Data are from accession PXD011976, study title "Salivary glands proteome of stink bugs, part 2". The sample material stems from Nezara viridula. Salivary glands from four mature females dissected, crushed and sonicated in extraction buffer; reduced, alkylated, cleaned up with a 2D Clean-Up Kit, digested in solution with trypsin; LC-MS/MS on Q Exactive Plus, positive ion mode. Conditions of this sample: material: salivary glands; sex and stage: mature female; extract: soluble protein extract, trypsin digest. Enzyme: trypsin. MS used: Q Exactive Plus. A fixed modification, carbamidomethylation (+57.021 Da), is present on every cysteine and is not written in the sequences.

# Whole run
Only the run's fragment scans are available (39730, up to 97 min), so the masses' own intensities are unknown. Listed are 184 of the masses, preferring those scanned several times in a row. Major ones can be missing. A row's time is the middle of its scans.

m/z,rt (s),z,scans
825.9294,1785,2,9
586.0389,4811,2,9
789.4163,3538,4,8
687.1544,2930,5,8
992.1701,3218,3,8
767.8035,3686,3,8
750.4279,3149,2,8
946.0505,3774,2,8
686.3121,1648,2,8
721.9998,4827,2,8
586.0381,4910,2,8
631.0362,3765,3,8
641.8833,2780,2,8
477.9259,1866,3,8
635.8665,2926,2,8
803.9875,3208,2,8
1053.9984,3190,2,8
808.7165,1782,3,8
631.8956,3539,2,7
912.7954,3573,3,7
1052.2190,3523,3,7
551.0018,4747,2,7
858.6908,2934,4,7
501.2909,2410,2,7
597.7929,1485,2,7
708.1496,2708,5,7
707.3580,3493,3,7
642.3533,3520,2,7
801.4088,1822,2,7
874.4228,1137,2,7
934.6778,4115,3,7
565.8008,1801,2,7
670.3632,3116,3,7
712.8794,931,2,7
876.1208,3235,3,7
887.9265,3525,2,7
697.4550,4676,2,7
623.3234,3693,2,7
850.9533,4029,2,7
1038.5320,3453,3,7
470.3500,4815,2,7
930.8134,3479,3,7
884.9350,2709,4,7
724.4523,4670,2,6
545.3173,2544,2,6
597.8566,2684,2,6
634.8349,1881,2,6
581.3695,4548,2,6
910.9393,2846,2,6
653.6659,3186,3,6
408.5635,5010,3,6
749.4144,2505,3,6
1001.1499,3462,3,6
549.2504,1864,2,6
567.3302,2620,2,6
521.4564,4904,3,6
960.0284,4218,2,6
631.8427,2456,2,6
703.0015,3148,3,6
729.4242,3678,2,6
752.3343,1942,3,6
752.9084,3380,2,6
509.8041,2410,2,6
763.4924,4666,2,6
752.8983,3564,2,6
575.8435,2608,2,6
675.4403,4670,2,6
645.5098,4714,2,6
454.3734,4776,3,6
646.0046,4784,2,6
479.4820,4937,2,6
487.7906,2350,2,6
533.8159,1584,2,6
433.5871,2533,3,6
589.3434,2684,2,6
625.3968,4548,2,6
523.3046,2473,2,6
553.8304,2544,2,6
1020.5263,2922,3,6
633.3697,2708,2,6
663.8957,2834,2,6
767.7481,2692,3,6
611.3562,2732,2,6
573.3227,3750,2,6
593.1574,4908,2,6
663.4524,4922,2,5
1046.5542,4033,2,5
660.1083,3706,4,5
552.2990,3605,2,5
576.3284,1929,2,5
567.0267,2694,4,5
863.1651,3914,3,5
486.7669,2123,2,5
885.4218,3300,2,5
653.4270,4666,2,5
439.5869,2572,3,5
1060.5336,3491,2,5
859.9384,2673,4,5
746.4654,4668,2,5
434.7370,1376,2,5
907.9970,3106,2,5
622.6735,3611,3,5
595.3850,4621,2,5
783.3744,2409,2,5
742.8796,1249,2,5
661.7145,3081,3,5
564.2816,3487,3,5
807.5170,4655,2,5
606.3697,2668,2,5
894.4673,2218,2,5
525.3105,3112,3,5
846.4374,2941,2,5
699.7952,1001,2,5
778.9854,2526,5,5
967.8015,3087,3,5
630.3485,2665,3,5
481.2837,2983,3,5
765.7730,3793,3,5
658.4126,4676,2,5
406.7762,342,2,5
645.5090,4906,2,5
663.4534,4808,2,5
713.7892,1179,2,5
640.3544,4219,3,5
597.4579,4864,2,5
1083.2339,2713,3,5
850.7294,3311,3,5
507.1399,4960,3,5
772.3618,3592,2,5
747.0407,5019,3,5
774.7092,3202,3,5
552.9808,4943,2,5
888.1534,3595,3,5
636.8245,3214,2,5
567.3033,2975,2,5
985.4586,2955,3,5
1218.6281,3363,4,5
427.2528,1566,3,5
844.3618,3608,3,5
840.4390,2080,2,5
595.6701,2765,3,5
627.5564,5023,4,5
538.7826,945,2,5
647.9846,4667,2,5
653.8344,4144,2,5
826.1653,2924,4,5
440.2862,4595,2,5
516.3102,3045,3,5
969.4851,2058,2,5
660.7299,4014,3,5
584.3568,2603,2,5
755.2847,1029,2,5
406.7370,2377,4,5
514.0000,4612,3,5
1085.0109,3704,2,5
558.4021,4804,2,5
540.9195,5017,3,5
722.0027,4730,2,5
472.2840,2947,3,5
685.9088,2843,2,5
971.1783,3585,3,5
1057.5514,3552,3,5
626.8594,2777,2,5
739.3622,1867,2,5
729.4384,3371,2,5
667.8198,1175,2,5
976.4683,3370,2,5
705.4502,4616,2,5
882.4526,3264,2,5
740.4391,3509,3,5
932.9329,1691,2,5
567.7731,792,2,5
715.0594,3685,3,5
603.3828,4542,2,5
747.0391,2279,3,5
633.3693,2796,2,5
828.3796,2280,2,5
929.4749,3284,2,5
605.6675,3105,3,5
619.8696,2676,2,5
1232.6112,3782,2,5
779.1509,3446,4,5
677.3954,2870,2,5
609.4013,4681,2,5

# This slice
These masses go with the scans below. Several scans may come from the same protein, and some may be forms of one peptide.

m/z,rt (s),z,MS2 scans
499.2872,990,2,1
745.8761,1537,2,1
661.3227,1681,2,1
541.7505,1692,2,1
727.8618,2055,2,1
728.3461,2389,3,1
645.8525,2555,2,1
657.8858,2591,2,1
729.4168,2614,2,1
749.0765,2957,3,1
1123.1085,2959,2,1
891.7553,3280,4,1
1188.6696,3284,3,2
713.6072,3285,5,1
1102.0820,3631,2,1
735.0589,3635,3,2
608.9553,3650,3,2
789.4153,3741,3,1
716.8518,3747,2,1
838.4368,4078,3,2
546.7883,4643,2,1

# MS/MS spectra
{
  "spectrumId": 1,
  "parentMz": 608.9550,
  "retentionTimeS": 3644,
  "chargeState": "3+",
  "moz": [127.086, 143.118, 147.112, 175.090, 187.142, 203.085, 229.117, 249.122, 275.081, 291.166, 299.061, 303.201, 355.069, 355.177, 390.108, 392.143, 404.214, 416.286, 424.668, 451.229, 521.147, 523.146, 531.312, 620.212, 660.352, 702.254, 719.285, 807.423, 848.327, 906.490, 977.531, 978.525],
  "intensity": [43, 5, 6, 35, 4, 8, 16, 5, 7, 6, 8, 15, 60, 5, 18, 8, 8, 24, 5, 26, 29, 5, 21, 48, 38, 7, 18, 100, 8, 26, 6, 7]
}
Leading candidate: NCDMVVEAVFEDLGVK [very strong]
From: Trifunctional enzyme subunit alpha, mitochondrial (NEZAVI_LOCUS6048, A0A9P0H5L4)
Peak annotations: y1 (147.112), y3 (303.201), y4 (416.286), y5 (531.312), y6 (660.352), y7 (807.423), y7^2 (404.214), y8 (906.490), y9 (977.531), b2 (275.081), b3 (390.108), b4 (521.147), b5 (620.212), b6 (719.285), b7 (848.327), b6-17 (702.254), int(VE) (229.117), int(FED) (392.143)

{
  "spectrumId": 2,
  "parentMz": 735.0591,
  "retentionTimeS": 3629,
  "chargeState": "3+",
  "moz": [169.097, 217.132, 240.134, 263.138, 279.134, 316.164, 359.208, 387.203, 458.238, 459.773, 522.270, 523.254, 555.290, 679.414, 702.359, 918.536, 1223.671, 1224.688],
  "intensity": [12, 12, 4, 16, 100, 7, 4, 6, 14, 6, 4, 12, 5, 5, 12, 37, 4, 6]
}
Leading candidate: LVGPAVAAPAAYAAPAFAAPFPY [weak]
From: Neuropeptide (NEZAVI_LOCUS7447, A0A9P0MP22), if the peptide is right
Peak annotations: y2 (279.134), y4 (523.254), b8 (679.414), b11 (918.536), b14 (1223.671), int(PA) (169.097), int(AAP) (240.134), int(PAF) (316.164), int(APAF) (387.203), int(PAFAA) (458.238), int(PAFAAP) (555.290)

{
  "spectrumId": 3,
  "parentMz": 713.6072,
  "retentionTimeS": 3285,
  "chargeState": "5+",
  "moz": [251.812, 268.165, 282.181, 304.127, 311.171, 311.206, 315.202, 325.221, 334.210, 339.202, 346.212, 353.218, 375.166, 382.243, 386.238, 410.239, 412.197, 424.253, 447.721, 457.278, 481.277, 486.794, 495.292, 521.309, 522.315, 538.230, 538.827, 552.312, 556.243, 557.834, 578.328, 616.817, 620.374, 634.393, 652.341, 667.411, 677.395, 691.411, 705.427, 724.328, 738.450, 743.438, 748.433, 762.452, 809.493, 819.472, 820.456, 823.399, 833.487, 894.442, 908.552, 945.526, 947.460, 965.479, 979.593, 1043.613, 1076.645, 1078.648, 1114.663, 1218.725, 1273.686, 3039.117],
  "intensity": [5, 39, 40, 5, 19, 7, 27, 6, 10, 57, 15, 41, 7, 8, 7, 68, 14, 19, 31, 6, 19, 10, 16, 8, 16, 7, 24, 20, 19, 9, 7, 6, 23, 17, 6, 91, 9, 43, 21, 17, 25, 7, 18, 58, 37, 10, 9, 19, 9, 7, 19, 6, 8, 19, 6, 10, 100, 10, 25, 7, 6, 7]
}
Leading candidate: YAYSAPAVAAPAVAAPLAAPLAAPAVAAPAVAAPLAAPAK [strong]
From: Neuropeptide (NEZAVI_LOCUS7447, A0A9P0MP22)
Peak annotations: y3 (315.202), y4 (386.238), y5 (457.278), y7 (667.411), y7^2 (334.210), y8 (738.450), y9 (809.493), y10 (908.552), y11 (979.593), y12 (1076.645), y12^2 (538.827), y14 (1218.725), y17^2 (743.438), b5 (556.243), b7 (724.328), b8 (823.399), b9 (894.442), b10 (965.479), b5-18 (538.230), b10-18 (947.460), int(PAV) (268.165), int(APL) (282.181), int(AAPA) (311.171), int(APAV) (339.202), int(AAPL) (353.218), int(PAVAA) (410.239), int(PLAAPA) (521.309)

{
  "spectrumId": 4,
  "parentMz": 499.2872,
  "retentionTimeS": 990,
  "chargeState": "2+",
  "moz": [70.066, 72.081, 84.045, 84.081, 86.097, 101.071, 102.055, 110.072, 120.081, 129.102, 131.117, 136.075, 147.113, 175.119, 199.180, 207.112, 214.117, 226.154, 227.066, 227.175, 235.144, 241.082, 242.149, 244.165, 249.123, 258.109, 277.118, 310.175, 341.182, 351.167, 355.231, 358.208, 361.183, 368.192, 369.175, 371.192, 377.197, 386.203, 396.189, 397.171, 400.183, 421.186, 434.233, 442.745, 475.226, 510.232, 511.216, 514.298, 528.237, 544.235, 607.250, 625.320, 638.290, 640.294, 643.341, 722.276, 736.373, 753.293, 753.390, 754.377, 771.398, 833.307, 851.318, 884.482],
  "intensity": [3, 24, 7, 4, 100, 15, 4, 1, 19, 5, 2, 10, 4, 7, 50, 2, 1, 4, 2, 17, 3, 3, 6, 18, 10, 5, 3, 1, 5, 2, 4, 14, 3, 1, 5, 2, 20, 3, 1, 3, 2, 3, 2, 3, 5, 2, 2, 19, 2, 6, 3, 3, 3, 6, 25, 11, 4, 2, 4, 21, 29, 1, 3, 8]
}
Leading candidate: ILQEGVNPK [very strong]
From: Trifunctional enzyme subunit alpha, mitochondrial (NEZAVI_LOCUS6048, A0A9P0H5L4)
Peak annotations: y1 (147.113), y2 (244.165), y3 (358.208), y5 (514.298), y6 (643.341), y7 (771.398), y7^2 (386.203), y8 (884.482), y8^2 (442.745), b2 (227.175), b3 (355.231), y1-18 (129.102), y2-18 (226.154), y3-17 (341.182), y7-18 (753.390), y7-17 (754.377), y7-18^2 (377.197), y8-17^2 (434.233), a2 (199.180), int(VN) (214.117), int(LQ) (242.149), int(QE) (258.109), int(GVNP) (368.192), int(LQE) (371.192), int(EGVN) (400.183), P immonium (70.066), V immonium (72.081), E-18 immonium (84.045), K-17 immonium (84.081), L/I immonium (86.097), Q immonium (101.071), E immonium (102.055)
Likely co-fragmented peptide: KGDNEVVDYNADR/3 at m/z 498.90, with y1 (175.119), y3 (361.183), y4 (475.226), b5 (544.235), y5 (638.290)

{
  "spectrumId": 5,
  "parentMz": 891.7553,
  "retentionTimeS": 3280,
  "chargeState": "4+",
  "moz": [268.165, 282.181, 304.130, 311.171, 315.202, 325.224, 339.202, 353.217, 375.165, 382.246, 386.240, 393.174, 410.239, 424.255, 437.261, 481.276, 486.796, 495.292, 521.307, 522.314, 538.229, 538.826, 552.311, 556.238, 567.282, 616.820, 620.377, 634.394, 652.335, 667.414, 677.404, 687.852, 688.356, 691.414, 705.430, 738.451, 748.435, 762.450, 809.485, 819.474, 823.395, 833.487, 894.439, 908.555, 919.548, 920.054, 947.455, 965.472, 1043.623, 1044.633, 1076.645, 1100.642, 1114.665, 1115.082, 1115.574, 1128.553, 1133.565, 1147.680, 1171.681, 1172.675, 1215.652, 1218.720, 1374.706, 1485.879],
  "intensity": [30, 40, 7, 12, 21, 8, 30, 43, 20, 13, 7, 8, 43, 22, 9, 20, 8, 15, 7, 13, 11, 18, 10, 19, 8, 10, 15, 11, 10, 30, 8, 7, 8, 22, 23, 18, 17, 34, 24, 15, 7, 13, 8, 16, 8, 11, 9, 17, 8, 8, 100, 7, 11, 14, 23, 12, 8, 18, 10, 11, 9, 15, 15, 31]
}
The same neutral mass as scan 3, at another charge and at about the same time. Shared peaks include that scan's y4, y7, y8, y9, y10, y12, y12^2 and y14.
Leading candidate: YAYSAPAVAAPAVAAPLAAPLAAPAVAAPAVAAPLAAPAK [strong]
From: Neuropeptide (NEZAVI_LOCUS7447, A0A9P0MP22)
Peak annotations: y3 (315.202), y4 (386.240), y7 (667.414), y8 (738.451), y9 (809.485), y10 (908.555), y12 (1076.645), y12^2 (538.826), y13 (1147.680), y14 (1218.720), y17 (1485.879), y21^2 (919.548), b5 (556.238), b8 (823.395), b9 (894.439), b10 (965.472), b12 (1133.565), b15 (1374.706), b5-18 (538.229), b10-18 (947.455), int(PAV) (268.165), int(APL) (282.181), int(AAPA) (311.171), int(APAV) (339.202), int(AAPL) (353.217), int(AYSA) (393.174), int(PAVAA) (410.239), int(PLAAPA) (521.307), y21^2 13C (920.054)

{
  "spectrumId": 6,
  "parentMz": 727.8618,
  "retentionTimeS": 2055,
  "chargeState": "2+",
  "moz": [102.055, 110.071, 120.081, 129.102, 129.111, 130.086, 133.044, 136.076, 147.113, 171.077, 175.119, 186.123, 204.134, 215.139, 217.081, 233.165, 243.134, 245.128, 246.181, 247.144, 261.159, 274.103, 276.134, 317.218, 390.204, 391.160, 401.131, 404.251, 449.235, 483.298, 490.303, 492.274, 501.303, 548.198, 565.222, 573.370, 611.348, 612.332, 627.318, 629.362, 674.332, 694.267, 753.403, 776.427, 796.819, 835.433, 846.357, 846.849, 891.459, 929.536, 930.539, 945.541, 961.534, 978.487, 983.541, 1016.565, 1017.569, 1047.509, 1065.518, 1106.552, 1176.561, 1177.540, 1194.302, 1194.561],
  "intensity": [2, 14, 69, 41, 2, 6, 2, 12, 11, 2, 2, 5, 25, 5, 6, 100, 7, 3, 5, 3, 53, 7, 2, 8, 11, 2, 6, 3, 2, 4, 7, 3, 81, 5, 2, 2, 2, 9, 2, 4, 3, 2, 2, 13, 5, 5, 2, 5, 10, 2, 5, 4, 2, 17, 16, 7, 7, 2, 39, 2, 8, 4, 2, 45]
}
Leading candidate: FLESSDFQPSIGK [very strong]
From: Serine/threonine protein phosphatase 2A regulatory subunit (NEZAVI_LOCUS3924, A0A9P0EB25)
Peak annotations: y1 (147.113), y2 (204.134), y3 (317.218), y4 (404.251), y5 (501.303), y6 (629.362), y7 (776.427), y8 (891.459), y9 (978.487), y10 (1065.518), y11 (1194.561), b2 (261.159), b3 (390.204), y1-18 (129.102), y1-17 (130.086), y2-18 (186.123), y6-18 (611.348), y6-17 (612.332), y10-18 (1047.509), y11-18 (1176.561), y11-17 (1177.540), a2 (233.165), int(LE-28) (215.139), int(ES) (217.081), int(LE) (243.134), int(FQ) (276.134), int(DFQ) (391.160), E immonium (102.055), F immonium (120.081)

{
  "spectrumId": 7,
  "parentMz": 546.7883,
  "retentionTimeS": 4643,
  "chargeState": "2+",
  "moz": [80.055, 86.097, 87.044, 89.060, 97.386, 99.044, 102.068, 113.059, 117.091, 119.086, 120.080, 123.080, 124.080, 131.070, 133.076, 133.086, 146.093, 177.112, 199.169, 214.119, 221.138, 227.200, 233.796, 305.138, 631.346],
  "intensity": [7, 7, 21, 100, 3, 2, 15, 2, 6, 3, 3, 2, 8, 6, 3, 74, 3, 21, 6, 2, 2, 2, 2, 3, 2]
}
Leading candidate: none found

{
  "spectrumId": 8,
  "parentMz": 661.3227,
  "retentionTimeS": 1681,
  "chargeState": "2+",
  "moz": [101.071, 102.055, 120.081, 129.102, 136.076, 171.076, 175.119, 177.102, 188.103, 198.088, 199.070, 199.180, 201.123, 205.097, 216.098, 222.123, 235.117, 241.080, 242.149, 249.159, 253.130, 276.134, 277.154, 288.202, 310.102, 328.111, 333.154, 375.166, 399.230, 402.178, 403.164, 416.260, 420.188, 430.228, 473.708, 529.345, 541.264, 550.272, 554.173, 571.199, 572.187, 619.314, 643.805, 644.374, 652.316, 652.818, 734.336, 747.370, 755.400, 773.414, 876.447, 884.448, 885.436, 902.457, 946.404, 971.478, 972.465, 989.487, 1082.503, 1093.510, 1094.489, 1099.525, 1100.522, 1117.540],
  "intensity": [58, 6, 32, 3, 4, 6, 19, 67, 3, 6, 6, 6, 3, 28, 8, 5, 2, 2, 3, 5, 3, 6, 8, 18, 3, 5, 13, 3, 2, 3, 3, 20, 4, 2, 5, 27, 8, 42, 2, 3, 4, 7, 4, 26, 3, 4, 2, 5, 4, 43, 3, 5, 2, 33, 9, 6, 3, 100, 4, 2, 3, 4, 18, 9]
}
Leading candidate: GFQSEEDLQLR [very strong]
From: Trifunctional enzyme subunit alpha, mitochondrial (NEZAVI_LOCUS6048, A0A9P0H5L4)
Peak annotations: y1 (175.119), y2 (288.202), y3 (416.260), y4 (529.345), y5 (644.374), y6 (773.414), y7 (902.457), y8 (989.487), y9 (1117.540), b2 (205.097), b3 (333.154), b4 (420.188), y3-17 (399.230), y6-18 (755.400), y7-18 (884.448), y7-17 (885.436), y8-18 (971.478), y8-17 (972.465), y9-18 (1099.525), y9-17 (1100.522), y9-18^2 (550.272), b4-18 (402.178), b4-17 (403.164), a2 (177.102), precursor-18^2 (652.316), int(QS-28) (188.103), int(QS-18) (198.088), int(QS) (216.098), int(LQ) (242.149), int(FQ) (276.134), Q immonium (101.071), E immonium (102.055), F immonium (120.081), precursor-18^2 13C (652.818)

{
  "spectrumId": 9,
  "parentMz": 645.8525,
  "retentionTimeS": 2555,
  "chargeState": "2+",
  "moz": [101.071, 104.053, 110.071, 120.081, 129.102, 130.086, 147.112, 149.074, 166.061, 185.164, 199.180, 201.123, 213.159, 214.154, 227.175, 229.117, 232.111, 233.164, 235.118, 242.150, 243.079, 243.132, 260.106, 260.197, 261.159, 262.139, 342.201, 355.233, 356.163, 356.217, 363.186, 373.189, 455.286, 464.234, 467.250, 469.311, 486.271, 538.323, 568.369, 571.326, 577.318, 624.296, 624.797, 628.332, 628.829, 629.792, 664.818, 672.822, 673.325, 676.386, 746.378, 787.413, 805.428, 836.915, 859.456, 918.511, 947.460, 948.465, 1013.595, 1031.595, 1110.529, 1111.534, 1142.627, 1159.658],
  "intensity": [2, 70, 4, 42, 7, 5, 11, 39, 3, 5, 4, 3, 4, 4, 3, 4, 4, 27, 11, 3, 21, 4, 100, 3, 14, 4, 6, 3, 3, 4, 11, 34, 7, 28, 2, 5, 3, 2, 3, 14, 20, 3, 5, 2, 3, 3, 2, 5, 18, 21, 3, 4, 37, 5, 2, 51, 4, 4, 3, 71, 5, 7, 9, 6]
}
Leading candidate: MQLLEVITTDK [very strong]
From: Trifunctional enzyme subunit alpha, mitochondrial (NEZAVI_LOCUS6048, A0A9P0H5L4)
Peak annotations: y1 (147.112), y2 (262.139), y3 (363.186), y4 (464.234), y5 (577.318), y6 (676.386), y7 (805.428), y8 (918.511), y9 (1031.595), y10 (1159.658), b2 (260.106), b3 (373.189), b4 (486.271), y1-18 (129.102), y1-17 (130.086), y7-18 (787.413), y10-17 (1142.627), y10-18^2 (571.326), b2-17 (243.079), b3-17 (356.163), a2 (232.111), int(VI-28) (185.164), int(LL-28) (199.180), int(EV-28) (201.123), int(VI) (213.159), int(QL-28) (214.154), int(LL) (227.175), int(EV) (229.117), int(QL) (242.150), int(LE) (243.132), int(LEV) (342.201), int(QLL) (355.233), int(LLE) (356.217), int(LLEV) (455.286), Q immonium (101.071), M immonium (104.053)

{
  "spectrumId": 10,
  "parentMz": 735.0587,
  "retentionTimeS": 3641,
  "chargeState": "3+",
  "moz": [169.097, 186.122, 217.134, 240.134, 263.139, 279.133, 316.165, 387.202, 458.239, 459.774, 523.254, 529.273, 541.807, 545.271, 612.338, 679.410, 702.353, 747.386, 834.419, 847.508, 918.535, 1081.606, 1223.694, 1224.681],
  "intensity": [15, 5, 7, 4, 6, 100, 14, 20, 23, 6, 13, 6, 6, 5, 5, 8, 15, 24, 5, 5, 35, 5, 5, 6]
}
Leading candidate: LVGPAVAAPAAYAAPAFAAPFPY [strong]
From: Neuropeptide (NEZAVI_LOCUS7447, A0A9P0MP22)
Peak annotations: y2 (279.133), y4 (523.254), b8 (679.410), b10 (847.508), b11 (918.535), b12 (1081.606), b14 (1223.694), int(PA) (169.097), int(AAP) (240.134), int(PAF) (316.165), int(APAF) (387.202), int(PAFAA) (458.239), int(PAAYAA) (545.271)

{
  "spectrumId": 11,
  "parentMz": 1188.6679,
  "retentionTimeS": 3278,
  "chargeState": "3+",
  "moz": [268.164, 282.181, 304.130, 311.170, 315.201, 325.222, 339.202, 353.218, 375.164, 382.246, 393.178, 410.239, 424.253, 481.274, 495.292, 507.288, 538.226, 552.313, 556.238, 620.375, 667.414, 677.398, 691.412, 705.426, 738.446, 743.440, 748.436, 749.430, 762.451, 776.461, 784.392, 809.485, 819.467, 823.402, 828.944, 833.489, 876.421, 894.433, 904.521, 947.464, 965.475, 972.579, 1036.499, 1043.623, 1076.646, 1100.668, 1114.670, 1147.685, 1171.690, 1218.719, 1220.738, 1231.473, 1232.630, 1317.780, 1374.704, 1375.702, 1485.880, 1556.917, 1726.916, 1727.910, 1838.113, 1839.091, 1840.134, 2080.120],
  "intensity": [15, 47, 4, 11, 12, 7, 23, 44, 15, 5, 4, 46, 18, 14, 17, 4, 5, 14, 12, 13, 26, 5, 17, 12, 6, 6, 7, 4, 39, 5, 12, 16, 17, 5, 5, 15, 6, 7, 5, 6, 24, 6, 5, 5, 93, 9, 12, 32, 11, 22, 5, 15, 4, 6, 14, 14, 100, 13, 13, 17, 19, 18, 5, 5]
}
The same neutral mass as scan 5, at another charge and at about the same time. The peaks in common include scan 5's y3, y7, y8, y9, y12, y13, y14 and y17.
Leading candidate: YAYSAPAVAAPAVAAPLAAPLAAPAVAAPAVAAPLAAPAK [strong]
From: Neuropeptide (NEZAVI_LOCUS7447, A0A9P0MP22)
Peak annotations: y3 (315.201), y7 (667.414), y8 (738.446), y9 (809.485), y12 (1076.646), y13 (1147.685), y14 (1218.719), y15 (1317.780), y17 (1485.880), y17^2 (743.440), y18 (1556.917), y21 (1838.113), b5 (556.238), b8 (823.402), b9 (894.433), b10 (965.475), b13 (1232.630), b15 (1374.704), b19 (1726.916), b5-18 (538.226), b9-18 (876.421), b10-18 (947.464), int(PAV) (268.164), int(APL) (282.181), int(AAPA) (311.170), int(APAV) (339.202), int(AAPL) (353.218), int(AYSA) (393.178), int(PAVAA) (410.239), int(PAVAAP) (507.288), b15 13C (1375.702), b19 13C (1727.910)

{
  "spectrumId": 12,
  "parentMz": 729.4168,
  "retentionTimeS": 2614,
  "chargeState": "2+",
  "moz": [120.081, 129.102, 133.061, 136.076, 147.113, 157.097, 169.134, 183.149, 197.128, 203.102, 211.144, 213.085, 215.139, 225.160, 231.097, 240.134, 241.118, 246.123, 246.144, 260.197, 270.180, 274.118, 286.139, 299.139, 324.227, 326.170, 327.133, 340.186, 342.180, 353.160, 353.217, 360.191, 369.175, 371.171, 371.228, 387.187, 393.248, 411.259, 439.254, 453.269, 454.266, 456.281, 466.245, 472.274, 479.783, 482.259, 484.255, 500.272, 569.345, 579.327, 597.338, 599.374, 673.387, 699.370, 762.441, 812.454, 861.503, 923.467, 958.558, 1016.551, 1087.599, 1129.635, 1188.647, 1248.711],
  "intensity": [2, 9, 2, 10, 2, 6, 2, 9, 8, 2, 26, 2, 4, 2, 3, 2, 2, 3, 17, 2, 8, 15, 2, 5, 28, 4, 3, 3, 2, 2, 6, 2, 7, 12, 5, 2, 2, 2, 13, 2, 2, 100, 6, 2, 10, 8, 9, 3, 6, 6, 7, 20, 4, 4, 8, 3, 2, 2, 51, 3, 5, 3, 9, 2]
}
Leading candidate: GVLTEPVYPEILK [very strong]
From: Serine/threonine protein phosphatase 2A regulatory subunit (NEZAVI_LOCUS3924, A0A9P0EB25)
Peak annotations: y1 (147.113), y2 (260.197), y5 (599.374), y6 (762.441), y7 (861.503), y8 (958.558), y8^2 (479.783), y9 (1087.599), y10 (1188.647), b2 (157.097), b3 (270.180), b4 (371.228), b5 (500.272), b4-18 (353.217), b5-18 (482.259), a2 (129.102), a5 (472.274), int(EPV) (326.170), int(PEI) (340.186), int(PVY) (360.191), int(PEIL) (453.269), int(PVYPEI) (699.370), Y immonium (136.076)

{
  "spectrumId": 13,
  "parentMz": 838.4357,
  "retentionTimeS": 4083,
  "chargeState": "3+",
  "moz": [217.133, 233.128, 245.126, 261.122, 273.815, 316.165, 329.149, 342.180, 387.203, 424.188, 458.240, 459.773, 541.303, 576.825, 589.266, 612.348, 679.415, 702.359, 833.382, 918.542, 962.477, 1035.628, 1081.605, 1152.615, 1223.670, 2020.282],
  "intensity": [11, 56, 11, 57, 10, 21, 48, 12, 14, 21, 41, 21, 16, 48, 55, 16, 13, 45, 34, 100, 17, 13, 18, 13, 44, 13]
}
Against scan 10, this peptide measures about 310.13 Da heavier. The peaks in common include scan 10's b8, b11, b12 and b14. Moved by the same mass: that scan's y2 to 589.266 (y4 here), y4 to 833.382 (y6 here).
Leading candidate: LVGPAVAAPAAYAAPAFAAPFPYYF [strong]
From: Neuropeptide (NEZAVI_LOCUS7447, A0A9P0MP22)
Peak annotations: y2 (329.149), y4 (589.266), y6 (833.382), b8 (679.415), b11 (918.542), b12 (1081.605), b14 (1223.670), int(PF-28) (217.133), int(PY-28) (233.128), int(PF) (245.126), int(PY) (261.122), int(PAF) (316.165), int(PFP) (342.180), int(APAF) (387.203), int(PYY) (424.188), int(PAFAA) (458.240)

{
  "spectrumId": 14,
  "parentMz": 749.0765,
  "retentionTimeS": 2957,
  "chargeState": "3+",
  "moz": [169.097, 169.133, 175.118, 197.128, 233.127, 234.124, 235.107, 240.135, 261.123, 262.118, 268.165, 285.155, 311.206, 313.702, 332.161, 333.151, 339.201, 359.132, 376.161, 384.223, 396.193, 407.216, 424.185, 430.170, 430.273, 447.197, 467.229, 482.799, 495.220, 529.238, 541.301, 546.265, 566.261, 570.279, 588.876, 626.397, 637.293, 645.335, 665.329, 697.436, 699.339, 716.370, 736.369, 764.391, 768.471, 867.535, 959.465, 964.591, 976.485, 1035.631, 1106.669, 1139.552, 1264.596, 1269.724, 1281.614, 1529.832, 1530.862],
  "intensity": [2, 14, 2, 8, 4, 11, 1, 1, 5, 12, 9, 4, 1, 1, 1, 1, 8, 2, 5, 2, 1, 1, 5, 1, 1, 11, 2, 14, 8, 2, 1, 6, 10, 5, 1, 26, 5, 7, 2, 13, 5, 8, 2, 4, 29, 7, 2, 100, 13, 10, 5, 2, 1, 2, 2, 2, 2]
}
Leading candidate: NFNAVVAPYYAAPVAAPVLAAR [very strong]
From: Neuropeptide (NEZAVI_LOCUS7447, A0A9P0MP22)
Peak annotations: y1 (175.118), y4 (430.273), y6 (626.397), y6^2 (313.702), y7 (697.436), y8 (768.471), y9 (867.535), y10 (964.591), y10^2 (482.799), y11 (1035.631), y12 (1106.669), y13 (1269.724), y15 (1529.832), b2 (262.118), b3 (376.161), b4 (447.197), b5 (546.265), b6 (645.335), b7 (716.370), b9 (976.485), b10 (1139.552), b12 (1281.614), b3-17 (359.132), b4-17 (430.170), b5-17 (529.238), b7-17 (699.339), b9-17 (959.465), b12-17 (1264.596), a2 (234.124), int(AP) (169.097), int(PV-28) (169.133), int(PV) (197.128), int(PY-28) (233.127), int(YA) (235.107), int(AAP) (240.135), int(PY) (261.123), int(VAP) (268.165), int(NAV) (285.155), int(APY) (332.161), int(AAPV) (339.201), int(NAVV) (384.223), int(PYY) (424.185), int(APYY) (495.220), int(PYYAA) (566.261)

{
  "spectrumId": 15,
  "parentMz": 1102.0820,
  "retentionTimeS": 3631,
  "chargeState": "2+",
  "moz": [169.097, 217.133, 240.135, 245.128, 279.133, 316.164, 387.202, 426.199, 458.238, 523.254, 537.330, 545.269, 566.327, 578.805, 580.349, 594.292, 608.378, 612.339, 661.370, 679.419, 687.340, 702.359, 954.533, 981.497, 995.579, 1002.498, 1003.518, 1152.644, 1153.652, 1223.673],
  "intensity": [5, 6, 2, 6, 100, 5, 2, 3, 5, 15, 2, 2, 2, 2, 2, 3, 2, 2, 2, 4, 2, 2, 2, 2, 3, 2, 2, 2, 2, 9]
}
The same neutral mass as scan 10, at another charge and at about the same time. The peaks in common include scan 10's b8, b14, y2 and y4.
Leading candidate: LVGPAVAAPAAYAAPAFAAPFPY [strong]
From: Neuropeptide (NEZAVI_LOCUS7447, A0A9P0MP22)
Peak annotations: y2 (279.133), y3 (426.199), y4 (523.254), y5 (594.292), b6 (537.330), b7 (608.378), b8 (679.419), b13 (1152.644), b14 (1223.673), int(PA) (169.097), int(PF-28) (217.133), int(AAP) (240.135), int(PF) (245.128), int(PAF) (316.164), int(APAF) (387.202), int(PAFAA) (458.238), int(PAAYAA) (545.269), b13 13C (1153.652)

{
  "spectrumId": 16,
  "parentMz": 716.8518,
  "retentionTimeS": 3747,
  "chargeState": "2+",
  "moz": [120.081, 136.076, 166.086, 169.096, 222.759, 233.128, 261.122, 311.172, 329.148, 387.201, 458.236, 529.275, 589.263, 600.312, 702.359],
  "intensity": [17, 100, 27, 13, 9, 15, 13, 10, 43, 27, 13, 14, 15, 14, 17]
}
Leading candidate: AAPAFAAPFPYYF [very strong]
From: Neuropeptide (NEZAVI_LOCUS7447, A0A9P0MP22)
Peak annotations: y1 (166.086), y2 (329.148), y4 (589.263), b4 (311.172), b5 (458.236), b6 (529.275), b7 (600.312), int(AP) (169.096), int(PY-28) (233.128), int(PY) (261.122), int(APAF) (387.201), F immonium (120.081), Y immonium (136.076)

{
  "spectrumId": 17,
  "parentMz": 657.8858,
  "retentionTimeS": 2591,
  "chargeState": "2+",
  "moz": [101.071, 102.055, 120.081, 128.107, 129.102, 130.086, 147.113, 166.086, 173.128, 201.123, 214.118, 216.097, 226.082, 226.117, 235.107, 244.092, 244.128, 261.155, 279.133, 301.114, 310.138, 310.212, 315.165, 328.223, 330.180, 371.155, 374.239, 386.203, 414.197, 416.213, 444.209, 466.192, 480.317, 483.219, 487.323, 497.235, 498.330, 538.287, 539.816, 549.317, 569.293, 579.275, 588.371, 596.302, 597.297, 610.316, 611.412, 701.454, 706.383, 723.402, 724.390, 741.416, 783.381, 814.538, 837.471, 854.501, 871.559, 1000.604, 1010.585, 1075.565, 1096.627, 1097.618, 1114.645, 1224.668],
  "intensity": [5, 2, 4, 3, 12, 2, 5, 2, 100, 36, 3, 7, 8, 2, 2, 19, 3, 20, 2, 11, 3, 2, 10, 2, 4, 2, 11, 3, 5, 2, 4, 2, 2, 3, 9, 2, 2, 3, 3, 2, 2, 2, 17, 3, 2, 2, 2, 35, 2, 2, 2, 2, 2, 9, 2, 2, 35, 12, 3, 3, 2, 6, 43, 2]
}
Leading candidate: TVNEGILTLINK [very strong]
From: Trifunctional enzyme subunit alpha, mitochondrial (NEZAVI_LOCUS6048, A0A9P0H5L4)
Peak annotations: y1 (147.113), y2 (261.155), y3 (374.239), y4 (487.323), y5 (588.371), y6 (701.454), y7 (814.538), y8 (871.559), y9 (1000.604), y10 (1114.645), b2 (201.123), b3 (315.165), b4 (444.209), y1-18 (129.102), y1-17 (130.086), y2-17 (244.128), y10-18 (1096.627), y10-17 (1097.618), y10-17^2 (549.317), b5-18 (483.219), b6-18 (596.302), a2 (173.128), a4 (416.213), int(VN) (214.118), int(NE-28) (216.097), int(NE-18) (226.082), int(NE) (244.092), int(NEG) (301.114), int(ILT-18) (310.212), int(ILT) (328.223), int(NEGI) (414.197), E immonium (102.055)

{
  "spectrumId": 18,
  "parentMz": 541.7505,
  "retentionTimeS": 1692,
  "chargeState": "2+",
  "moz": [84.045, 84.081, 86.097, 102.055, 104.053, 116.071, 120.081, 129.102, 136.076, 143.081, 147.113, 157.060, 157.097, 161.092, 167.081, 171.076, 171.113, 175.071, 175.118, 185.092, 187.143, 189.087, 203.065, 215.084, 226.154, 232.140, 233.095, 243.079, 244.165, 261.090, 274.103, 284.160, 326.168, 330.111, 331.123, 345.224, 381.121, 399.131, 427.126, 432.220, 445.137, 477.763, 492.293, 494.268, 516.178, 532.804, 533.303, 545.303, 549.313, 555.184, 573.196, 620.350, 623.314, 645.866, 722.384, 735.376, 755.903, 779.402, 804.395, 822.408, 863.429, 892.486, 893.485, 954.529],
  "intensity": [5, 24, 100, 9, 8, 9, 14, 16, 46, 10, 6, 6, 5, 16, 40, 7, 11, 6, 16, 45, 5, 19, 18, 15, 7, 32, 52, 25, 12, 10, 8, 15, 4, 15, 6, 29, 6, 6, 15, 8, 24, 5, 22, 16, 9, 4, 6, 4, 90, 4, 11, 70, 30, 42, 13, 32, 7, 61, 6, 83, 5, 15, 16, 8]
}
Leading candidate: EMSDAGFLGR [very strong]
From: Trifunctional enzyme subunit alpha, mitochondrial (NEZAVI_LOCUS6048, A0A9P0H5L4)
Peak annotations: y1 (175.118), y2 (232.140), y3 (345.224), y4 (492.293), y5 (549.313), y6 (620.350), y7 (735.376), y8 (822.408), b2 (261.090), y8-18 (804.395), b2-18 (243.079), b3-18 (330.111), b4-18 (445.137), b5-18 (516.178), b6-18 (573.196), a1 (102.055), a2 (233.095), int(LG) (171.113), int(SD-28) (175.071), int(SD) (203.065), int(SDA) (274.103), int(SDAG) (331.123), E-18 immonium (84.045), L/I immonium (86.097), M immonium (104.053), F immonium (120.081)

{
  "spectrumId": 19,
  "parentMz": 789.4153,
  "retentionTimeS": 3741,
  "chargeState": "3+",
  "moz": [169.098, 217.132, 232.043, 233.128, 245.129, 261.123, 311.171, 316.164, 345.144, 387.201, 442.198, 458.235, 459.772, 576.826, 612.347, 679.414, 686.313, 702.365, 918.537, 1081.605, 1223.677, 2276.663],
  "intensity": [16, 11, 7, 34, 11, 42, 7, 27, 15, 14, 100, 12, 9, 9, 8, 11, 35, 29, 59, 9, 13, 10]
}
Compared with scan 13, the neutral mass is about 147.06 Da lighter. The peaks in common include that scan's b8, b11, b12 and b14. Shifted by that mass: that scan's y4 to 442.198 (y3 here), y6 to 686.313 (y5 here).
Leading candidate: LVGPAVAAPAAYAAPAFAAPFPYY [strong]
From: Neuropeptide (NEZAVI_LOCUS7447, A0A9P0MP22)
Peak annotations: y2 (345.144), y3 (442.198), y5 (686.313), b8 (679.414), b11 (918.537), b12 (1081.605), b14 (1223.677), int(PA) (169.098), int(PF-28) (217.132), int(PY-28) (233.128), int(PF) (245.129), int(PY) (261.123), int(AAPA) (311.171), int(PAF) (316.164), int(APAF) (387.201)

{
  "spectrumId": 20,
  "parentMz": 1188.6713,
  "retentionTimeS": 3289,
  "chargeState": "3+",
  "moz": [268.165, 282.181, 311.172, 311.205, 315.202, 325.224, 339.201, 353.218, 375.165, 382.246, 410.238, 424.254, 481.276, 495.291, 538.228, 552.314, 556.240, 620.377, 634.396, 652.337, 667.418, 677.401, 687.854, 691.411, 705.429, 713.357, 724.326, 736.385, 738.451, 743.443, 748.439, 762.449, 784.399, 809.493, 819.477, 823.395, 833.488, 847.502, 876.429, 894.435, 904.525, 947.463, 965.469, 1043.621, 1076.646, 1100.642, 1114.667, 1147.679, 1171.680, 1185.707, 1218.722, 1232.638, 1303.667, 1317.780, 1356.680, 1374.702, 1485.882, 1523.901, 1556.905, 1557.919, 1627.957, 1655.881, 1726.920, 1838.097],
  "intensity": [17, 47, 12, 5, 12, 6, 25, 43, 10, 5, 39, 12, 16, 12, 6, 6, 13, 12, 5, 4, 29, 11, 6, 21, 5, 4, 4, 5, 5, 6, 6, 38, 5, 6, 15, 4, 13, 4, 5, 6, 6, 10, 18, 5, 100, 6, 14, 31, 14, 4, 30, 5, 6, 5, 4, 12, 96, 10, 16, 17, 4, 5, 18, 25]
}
The same neutral mass as scan 5, in a different charge state and at about the same time. Recurring here: scan 5's y3, y7, y8, y9, y12, y13, y14 and y17.
Leading candidate: YAYSAPAVAAPAVAAPLAAPLAAPAVAAPAVAAPLAAPAK [very strong]
From: Neuropeptide (NEZAVI_LOCUS7447, A0A9P0MP22)
Peak annotations: y3 (315.202), y7 (667.418), y8 (738.451), y9 (809.493), y12 (1076.646), y13 (1147.679), y14 (1218.722), y15 (1317.780), y17 (1485.882), y17^2 (743.443), y18 (1556.905), y19 (1627.957), y21 (1838.097), b5 (556.240), b7 (724.326), b8 (823.395), b9 (894.435), b10 (965.469), b13 (1232.638), b14 (1303.667), b15 (1374.702), b18 (1655.881), b19 (1726.920), b5-18 (538.228), b9-18 (876.429), b10-18 (947.463), b15-18 (1356.680), int(PAV) (268.165), int(APL) (282.181), int(AAPA) (311.172), int(APAV) (339.201), int(AAPL) (353.218), int(PAVAA) (410.238), y18 13C (1557.919)

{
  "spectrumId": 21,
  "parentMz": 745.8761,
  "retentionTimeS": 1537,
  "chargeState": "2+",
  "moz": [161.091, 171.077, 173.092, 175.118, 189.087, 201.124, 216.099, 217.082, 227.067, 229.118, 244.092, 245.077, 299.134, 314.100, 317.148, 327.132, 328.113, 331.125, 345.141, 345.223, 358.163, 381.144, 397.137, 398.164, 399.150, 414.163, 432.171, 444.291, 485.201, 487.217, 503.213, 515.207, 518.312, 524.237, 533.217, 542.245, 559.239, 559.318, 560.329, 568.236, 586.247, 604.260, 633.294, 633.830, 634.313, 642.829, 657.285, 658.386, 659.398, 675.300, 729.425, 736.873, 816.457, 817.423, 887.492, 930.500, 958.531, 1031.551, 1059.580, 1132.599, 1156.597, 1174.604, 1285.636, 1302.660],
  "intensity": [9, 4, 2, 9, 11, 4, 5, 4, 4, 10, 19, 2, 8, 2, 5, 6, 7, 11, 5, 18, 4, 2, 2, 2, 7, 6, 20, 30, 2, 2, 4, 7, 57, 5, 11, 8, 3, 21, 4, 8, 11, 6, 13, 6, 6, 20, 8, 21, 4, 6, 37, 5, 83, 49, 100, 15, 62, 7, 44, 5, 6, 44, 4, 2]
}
Leading candidate: TSQDTAASAVDVGLR [very strong]
From: Trifunctional enzyme subunit alpha, mitochondrial (NEZAVI_LOCUS6048, A0A9P0H5L4)
Peak annotations: y1 (175.118), y3 (345.223), y4 (444.291), y5 (559.318), y6 (658.386), y7 (729.425), y8 (816.457), y9 (887.492), y10 (958.531), y11 (1059.580), y12 (1174.604), y13 (1302.660), b2 (189.087), b3 (317.148), b4 (432.171), b5 (533.217), b6 (604.260), b7 (675.300), y12-18 (1156.597), y13-17 (1285.636), y13-18^2 (642.829), b2-18 (171.077), b3-18 (299.134), b4-18 (414.163), b5-18 (515.207), b6-18 (586.247), b7-18 (657.285), a2 (161.091), precursor-18^2 (736.873), int(TA) (173.092), int(SQ) (216.099), int(DT) (217.082), int(QD) (244.092), int(QDT-18) (327.132), int(SQD) (331.125), int(QDT) (345.141)

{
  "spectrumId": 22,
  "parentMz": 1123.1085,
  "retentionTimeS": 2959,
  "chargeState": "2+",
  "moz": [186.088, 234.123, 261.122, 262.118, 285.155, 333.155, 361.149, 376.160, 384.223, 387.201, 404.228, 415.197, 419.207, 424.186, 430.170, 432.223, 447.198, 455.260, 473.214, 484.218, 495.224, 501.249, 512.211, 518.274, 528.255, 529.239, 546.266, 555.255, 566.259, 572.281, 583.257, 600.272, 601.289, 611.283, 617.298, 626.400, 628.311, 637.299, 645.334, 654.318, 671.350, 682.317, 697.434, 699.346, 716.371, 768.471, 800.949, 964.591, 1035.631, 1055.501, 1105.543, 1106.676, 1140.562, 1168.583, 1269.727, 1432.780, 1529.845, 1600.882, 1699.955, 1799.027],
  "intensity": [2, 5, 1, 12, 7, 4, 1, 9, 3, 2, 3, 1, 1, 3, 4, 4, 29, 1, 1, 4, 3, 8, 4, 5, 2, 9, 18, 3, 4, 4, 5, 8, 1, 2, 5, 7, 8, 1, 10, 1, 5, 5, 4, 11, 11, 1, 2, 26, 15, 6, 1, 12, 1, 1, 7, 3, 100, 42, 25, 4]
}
The same neutral mass as scan 14, at another charge and at about the same time. The peaks in common include that scan's y6, y7, y8, y10, y11, y12, y13 and y15.
Leading candidate: NFNAVVAPYYAAPVAAPVLAAR [very strong]
From: Neuropeptide (NEZAVI_LOCUS7447, A0A9P0MP22)
Peak annotations: y6 (626.400), y7 (697.434), y8 (768.471), y10 (964.591), y11 (1035.631), y12 (1106.676), y13 (1269.727), y14 (1432.780), y15 (1529.845), y16 (1600.882), y16^2 (800.949), y17 (1699.955), y18 (1799.027), b2 (262.118), b3 (376.160), b4 (447.198), b5 (546.266), b6 (645.334), b7 (716.371), b4-17 (430.170), b5-18 (528.255), b5-17 (529.239), b6-17 (628.311), b7-17 (699.346), a2 (234.123), a5 (518.274), int(NA) (186.088), int(PY) (261.122), int(NAV) (285.155), int(FNA) (333.155), int(NAVV) (384.223), int(PYY) (424.186), int(FNAV) (432.223), int(APYY) (495.224), int(PYYAA) (566.259)

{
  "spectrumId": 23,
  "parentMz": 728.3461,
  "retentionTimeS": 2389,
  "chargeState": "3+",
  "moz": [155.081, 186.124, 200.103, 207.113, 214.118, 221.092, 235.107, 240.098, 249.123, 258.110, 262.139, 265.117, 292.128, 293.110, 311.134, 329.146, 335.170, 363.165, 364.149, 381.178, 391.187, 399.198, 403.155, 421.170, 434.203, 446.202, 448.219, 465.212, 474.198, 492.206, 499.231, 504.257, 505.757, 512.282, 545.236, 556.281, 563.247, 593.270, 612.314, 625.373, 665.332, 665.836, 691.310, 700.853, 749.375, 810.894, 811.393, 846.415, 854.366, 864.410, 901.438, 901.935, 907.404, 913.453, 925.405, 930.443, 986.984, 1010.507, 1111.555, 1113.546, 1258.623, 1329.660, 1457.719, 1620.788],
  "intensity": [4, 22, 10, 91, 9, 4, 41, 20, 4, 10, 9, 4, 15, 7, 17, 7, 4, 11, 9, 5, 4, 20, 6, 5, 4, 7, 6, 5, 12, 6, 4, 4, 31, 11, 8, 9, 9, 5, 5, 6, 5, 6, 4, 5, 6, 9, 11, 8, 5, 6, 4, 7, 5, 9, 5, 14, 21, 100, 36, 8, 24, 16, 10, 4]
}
Leading candidate: AYEQAYGAAFTPCQLLHDK [very strong]
From: Trifunctional enzyme subunit alpha, mitochondrial (NEZAVI_LOCUS6048, A0A9P0H5L4)
Peak annotations: y2 (262.139), y3 (399.198), y3^2 (200.103), y4 (512.282), y7 (913.453), y8 (1010.507), y8^2 (505.757), y9 (1111.555), y9^2 (556.281), y10 (1258.623), y11 (1329.660), y11^2 (665.332), y12^2 (700.853), y13 (1457.719), y14 (1620.788), y14^2 (810.894), y15^2 (846.415), b2 (235.107), b3 (364.149), b4 (492.206), b5 (563.247), b8 (854.366), b9 (925.405), y16-18^2 (901.438), y16-17^2 (901.935), b4-18 (474.198), b5-18 (545.236), a2 (207.113), int(YG) (221.092), int(EQ-18) (240.098), int(FT) (249.123), int(EQ) (258.110), int(YE-28) (265.117), int(AYG) (292.128), int(YE) (293.110), int(EQA-18) (311.134), int(EQA) (329.146), int(QAY) (363.165), int(YEQ) (421.170), int(PCQL) (499.231), int(PCQLL) (612.314), int(PCQLLH) (749.375), y11^2 13C (665.836), y14^2 13C (811.393)

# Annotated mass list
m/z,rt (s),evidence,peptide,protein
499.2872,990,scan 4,ILQEGVNPK,"Trifunctional enzyme subunit alpha, mitochondrial (A0A9P0H5L4)"
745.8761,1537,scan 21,TSQDTAASAVDVGLR,"Trifunctional enzyme subunit alpha, mitochondrial (A0A9P0H5L4)"
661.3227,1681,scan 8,GFQSEEDLQLR,"Trifunctional enzyme subunit alpha, mitochondrial (A0A9P0H5L4)"
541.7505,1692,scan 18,EMSDAGFLGR,"Trifunctional enzyme subunit alpha, mitochondrial (A0A9P0H5L4)"
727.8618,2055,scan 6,FLESSDFQPSIGK,Serine/threonine protein phosphatase 2A regulatory subunit (A0A9P0EB25)
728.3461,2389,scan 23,AYEQAYGAAFTPCQLLHDK,"Trifunctional enzyme subunit alpha, mitochondrial (A0A9P0H5L4)"
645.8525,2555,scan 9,MQLLEVITTDK,"Trifunctional enzyme subunit alpha, mitochondrial (A0A9P0H5L4)"
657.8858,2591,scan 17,TVNEGILTLINK,"Trifunctional enzyme subunit alpha, mitochondrial (A0A9P0H5L4)"
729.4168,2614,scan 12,GVLTEPVYPEILK,Serine/threonine protein phosphatase 2A regulatory subunit (A0A9P0EB25)
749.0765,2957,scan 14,NFNAVVAPYYAAPVAAPVLAAR,Neuropeptide (A0A9P0MP22)
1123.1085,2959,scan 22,NFNAVVAPYYAAPVAAPVLAAR,Neuropeptide (A0A9P0MP22)
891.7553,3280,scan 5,YAYSAPAVAAPAVAAPLAAPLAAPAVAAPAVAAPLAAPAK,Neuropeptide (A0A9P0MP22)
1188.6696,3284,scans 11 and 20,YAYSAPAVAAPAVAAPLAAPLAAPAVAAPAVAAPLAAPAK,Neuropeptide (A0A9P0MP22)
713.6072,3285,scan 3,YAYSAPAVAAPAVAAPLAAPLAAPAVAAPAVAAPLAAPAK,Neuropeptide (A0A9P0MP22)
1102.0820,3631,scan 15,LVGPAVAAPAAYAAPAFAAPFPY,Neuropeptide (A0A9P0MP22)
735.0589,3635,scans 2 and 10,LVGPAVAAPAAYAAPAFAAPFPY,Neuropeptide (A0A9P0MP22)
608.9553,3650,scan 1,NCDMVVEAVFEDLGVK,"Trifunctional enzyme subunit alpha, mitochondrial (A0A9P0H5L4)"
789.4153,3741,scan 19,LVGPAVAAPAAYAAPAFAAPFPYY,Neuropeptide (A0A9P0MP22)
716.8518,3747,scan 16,AAPAFAAPFPYYF,Neuropeptide (A0A9P0MP22)
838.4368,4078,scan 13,LVGPAVAAPAAYAAPAFAAPFPYYF,Neuropeptide (A0A9P0MP22)
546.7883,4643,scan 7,unknown,-

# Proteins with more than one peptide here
- Scans 1, 4, 8, 9, 17, 18, 21 and 23: 8 peptides of Trifunctional enzyme subunit alpha, mitochondrial (NEZAVI_LOCUS6048, A0A9P0H5L4). These scans cover residues 439-454, 505-530, 560-568, 620-629, 646-657, 664-674 and 733-751 of its 760 residues.
- Scans 3, 5, 10, 11, 13, 14, 15, 16, 19, 20 and 22: 6 peptides of Neuropeptide (NEZAVI_LOCUS7447, A0A9P0MP22). These scans cover residues 52-138 of its 138 residues. Scan 2 may belong here too.
- Scans 6 and 12: 2 peptides of Serine/threonine protein phosphatase 2A regulatory subunit (NEZAVI_LOCUS3924, A0A9P0EB25). These scans cover residues 97-109 and 153-165 of its 457 residues.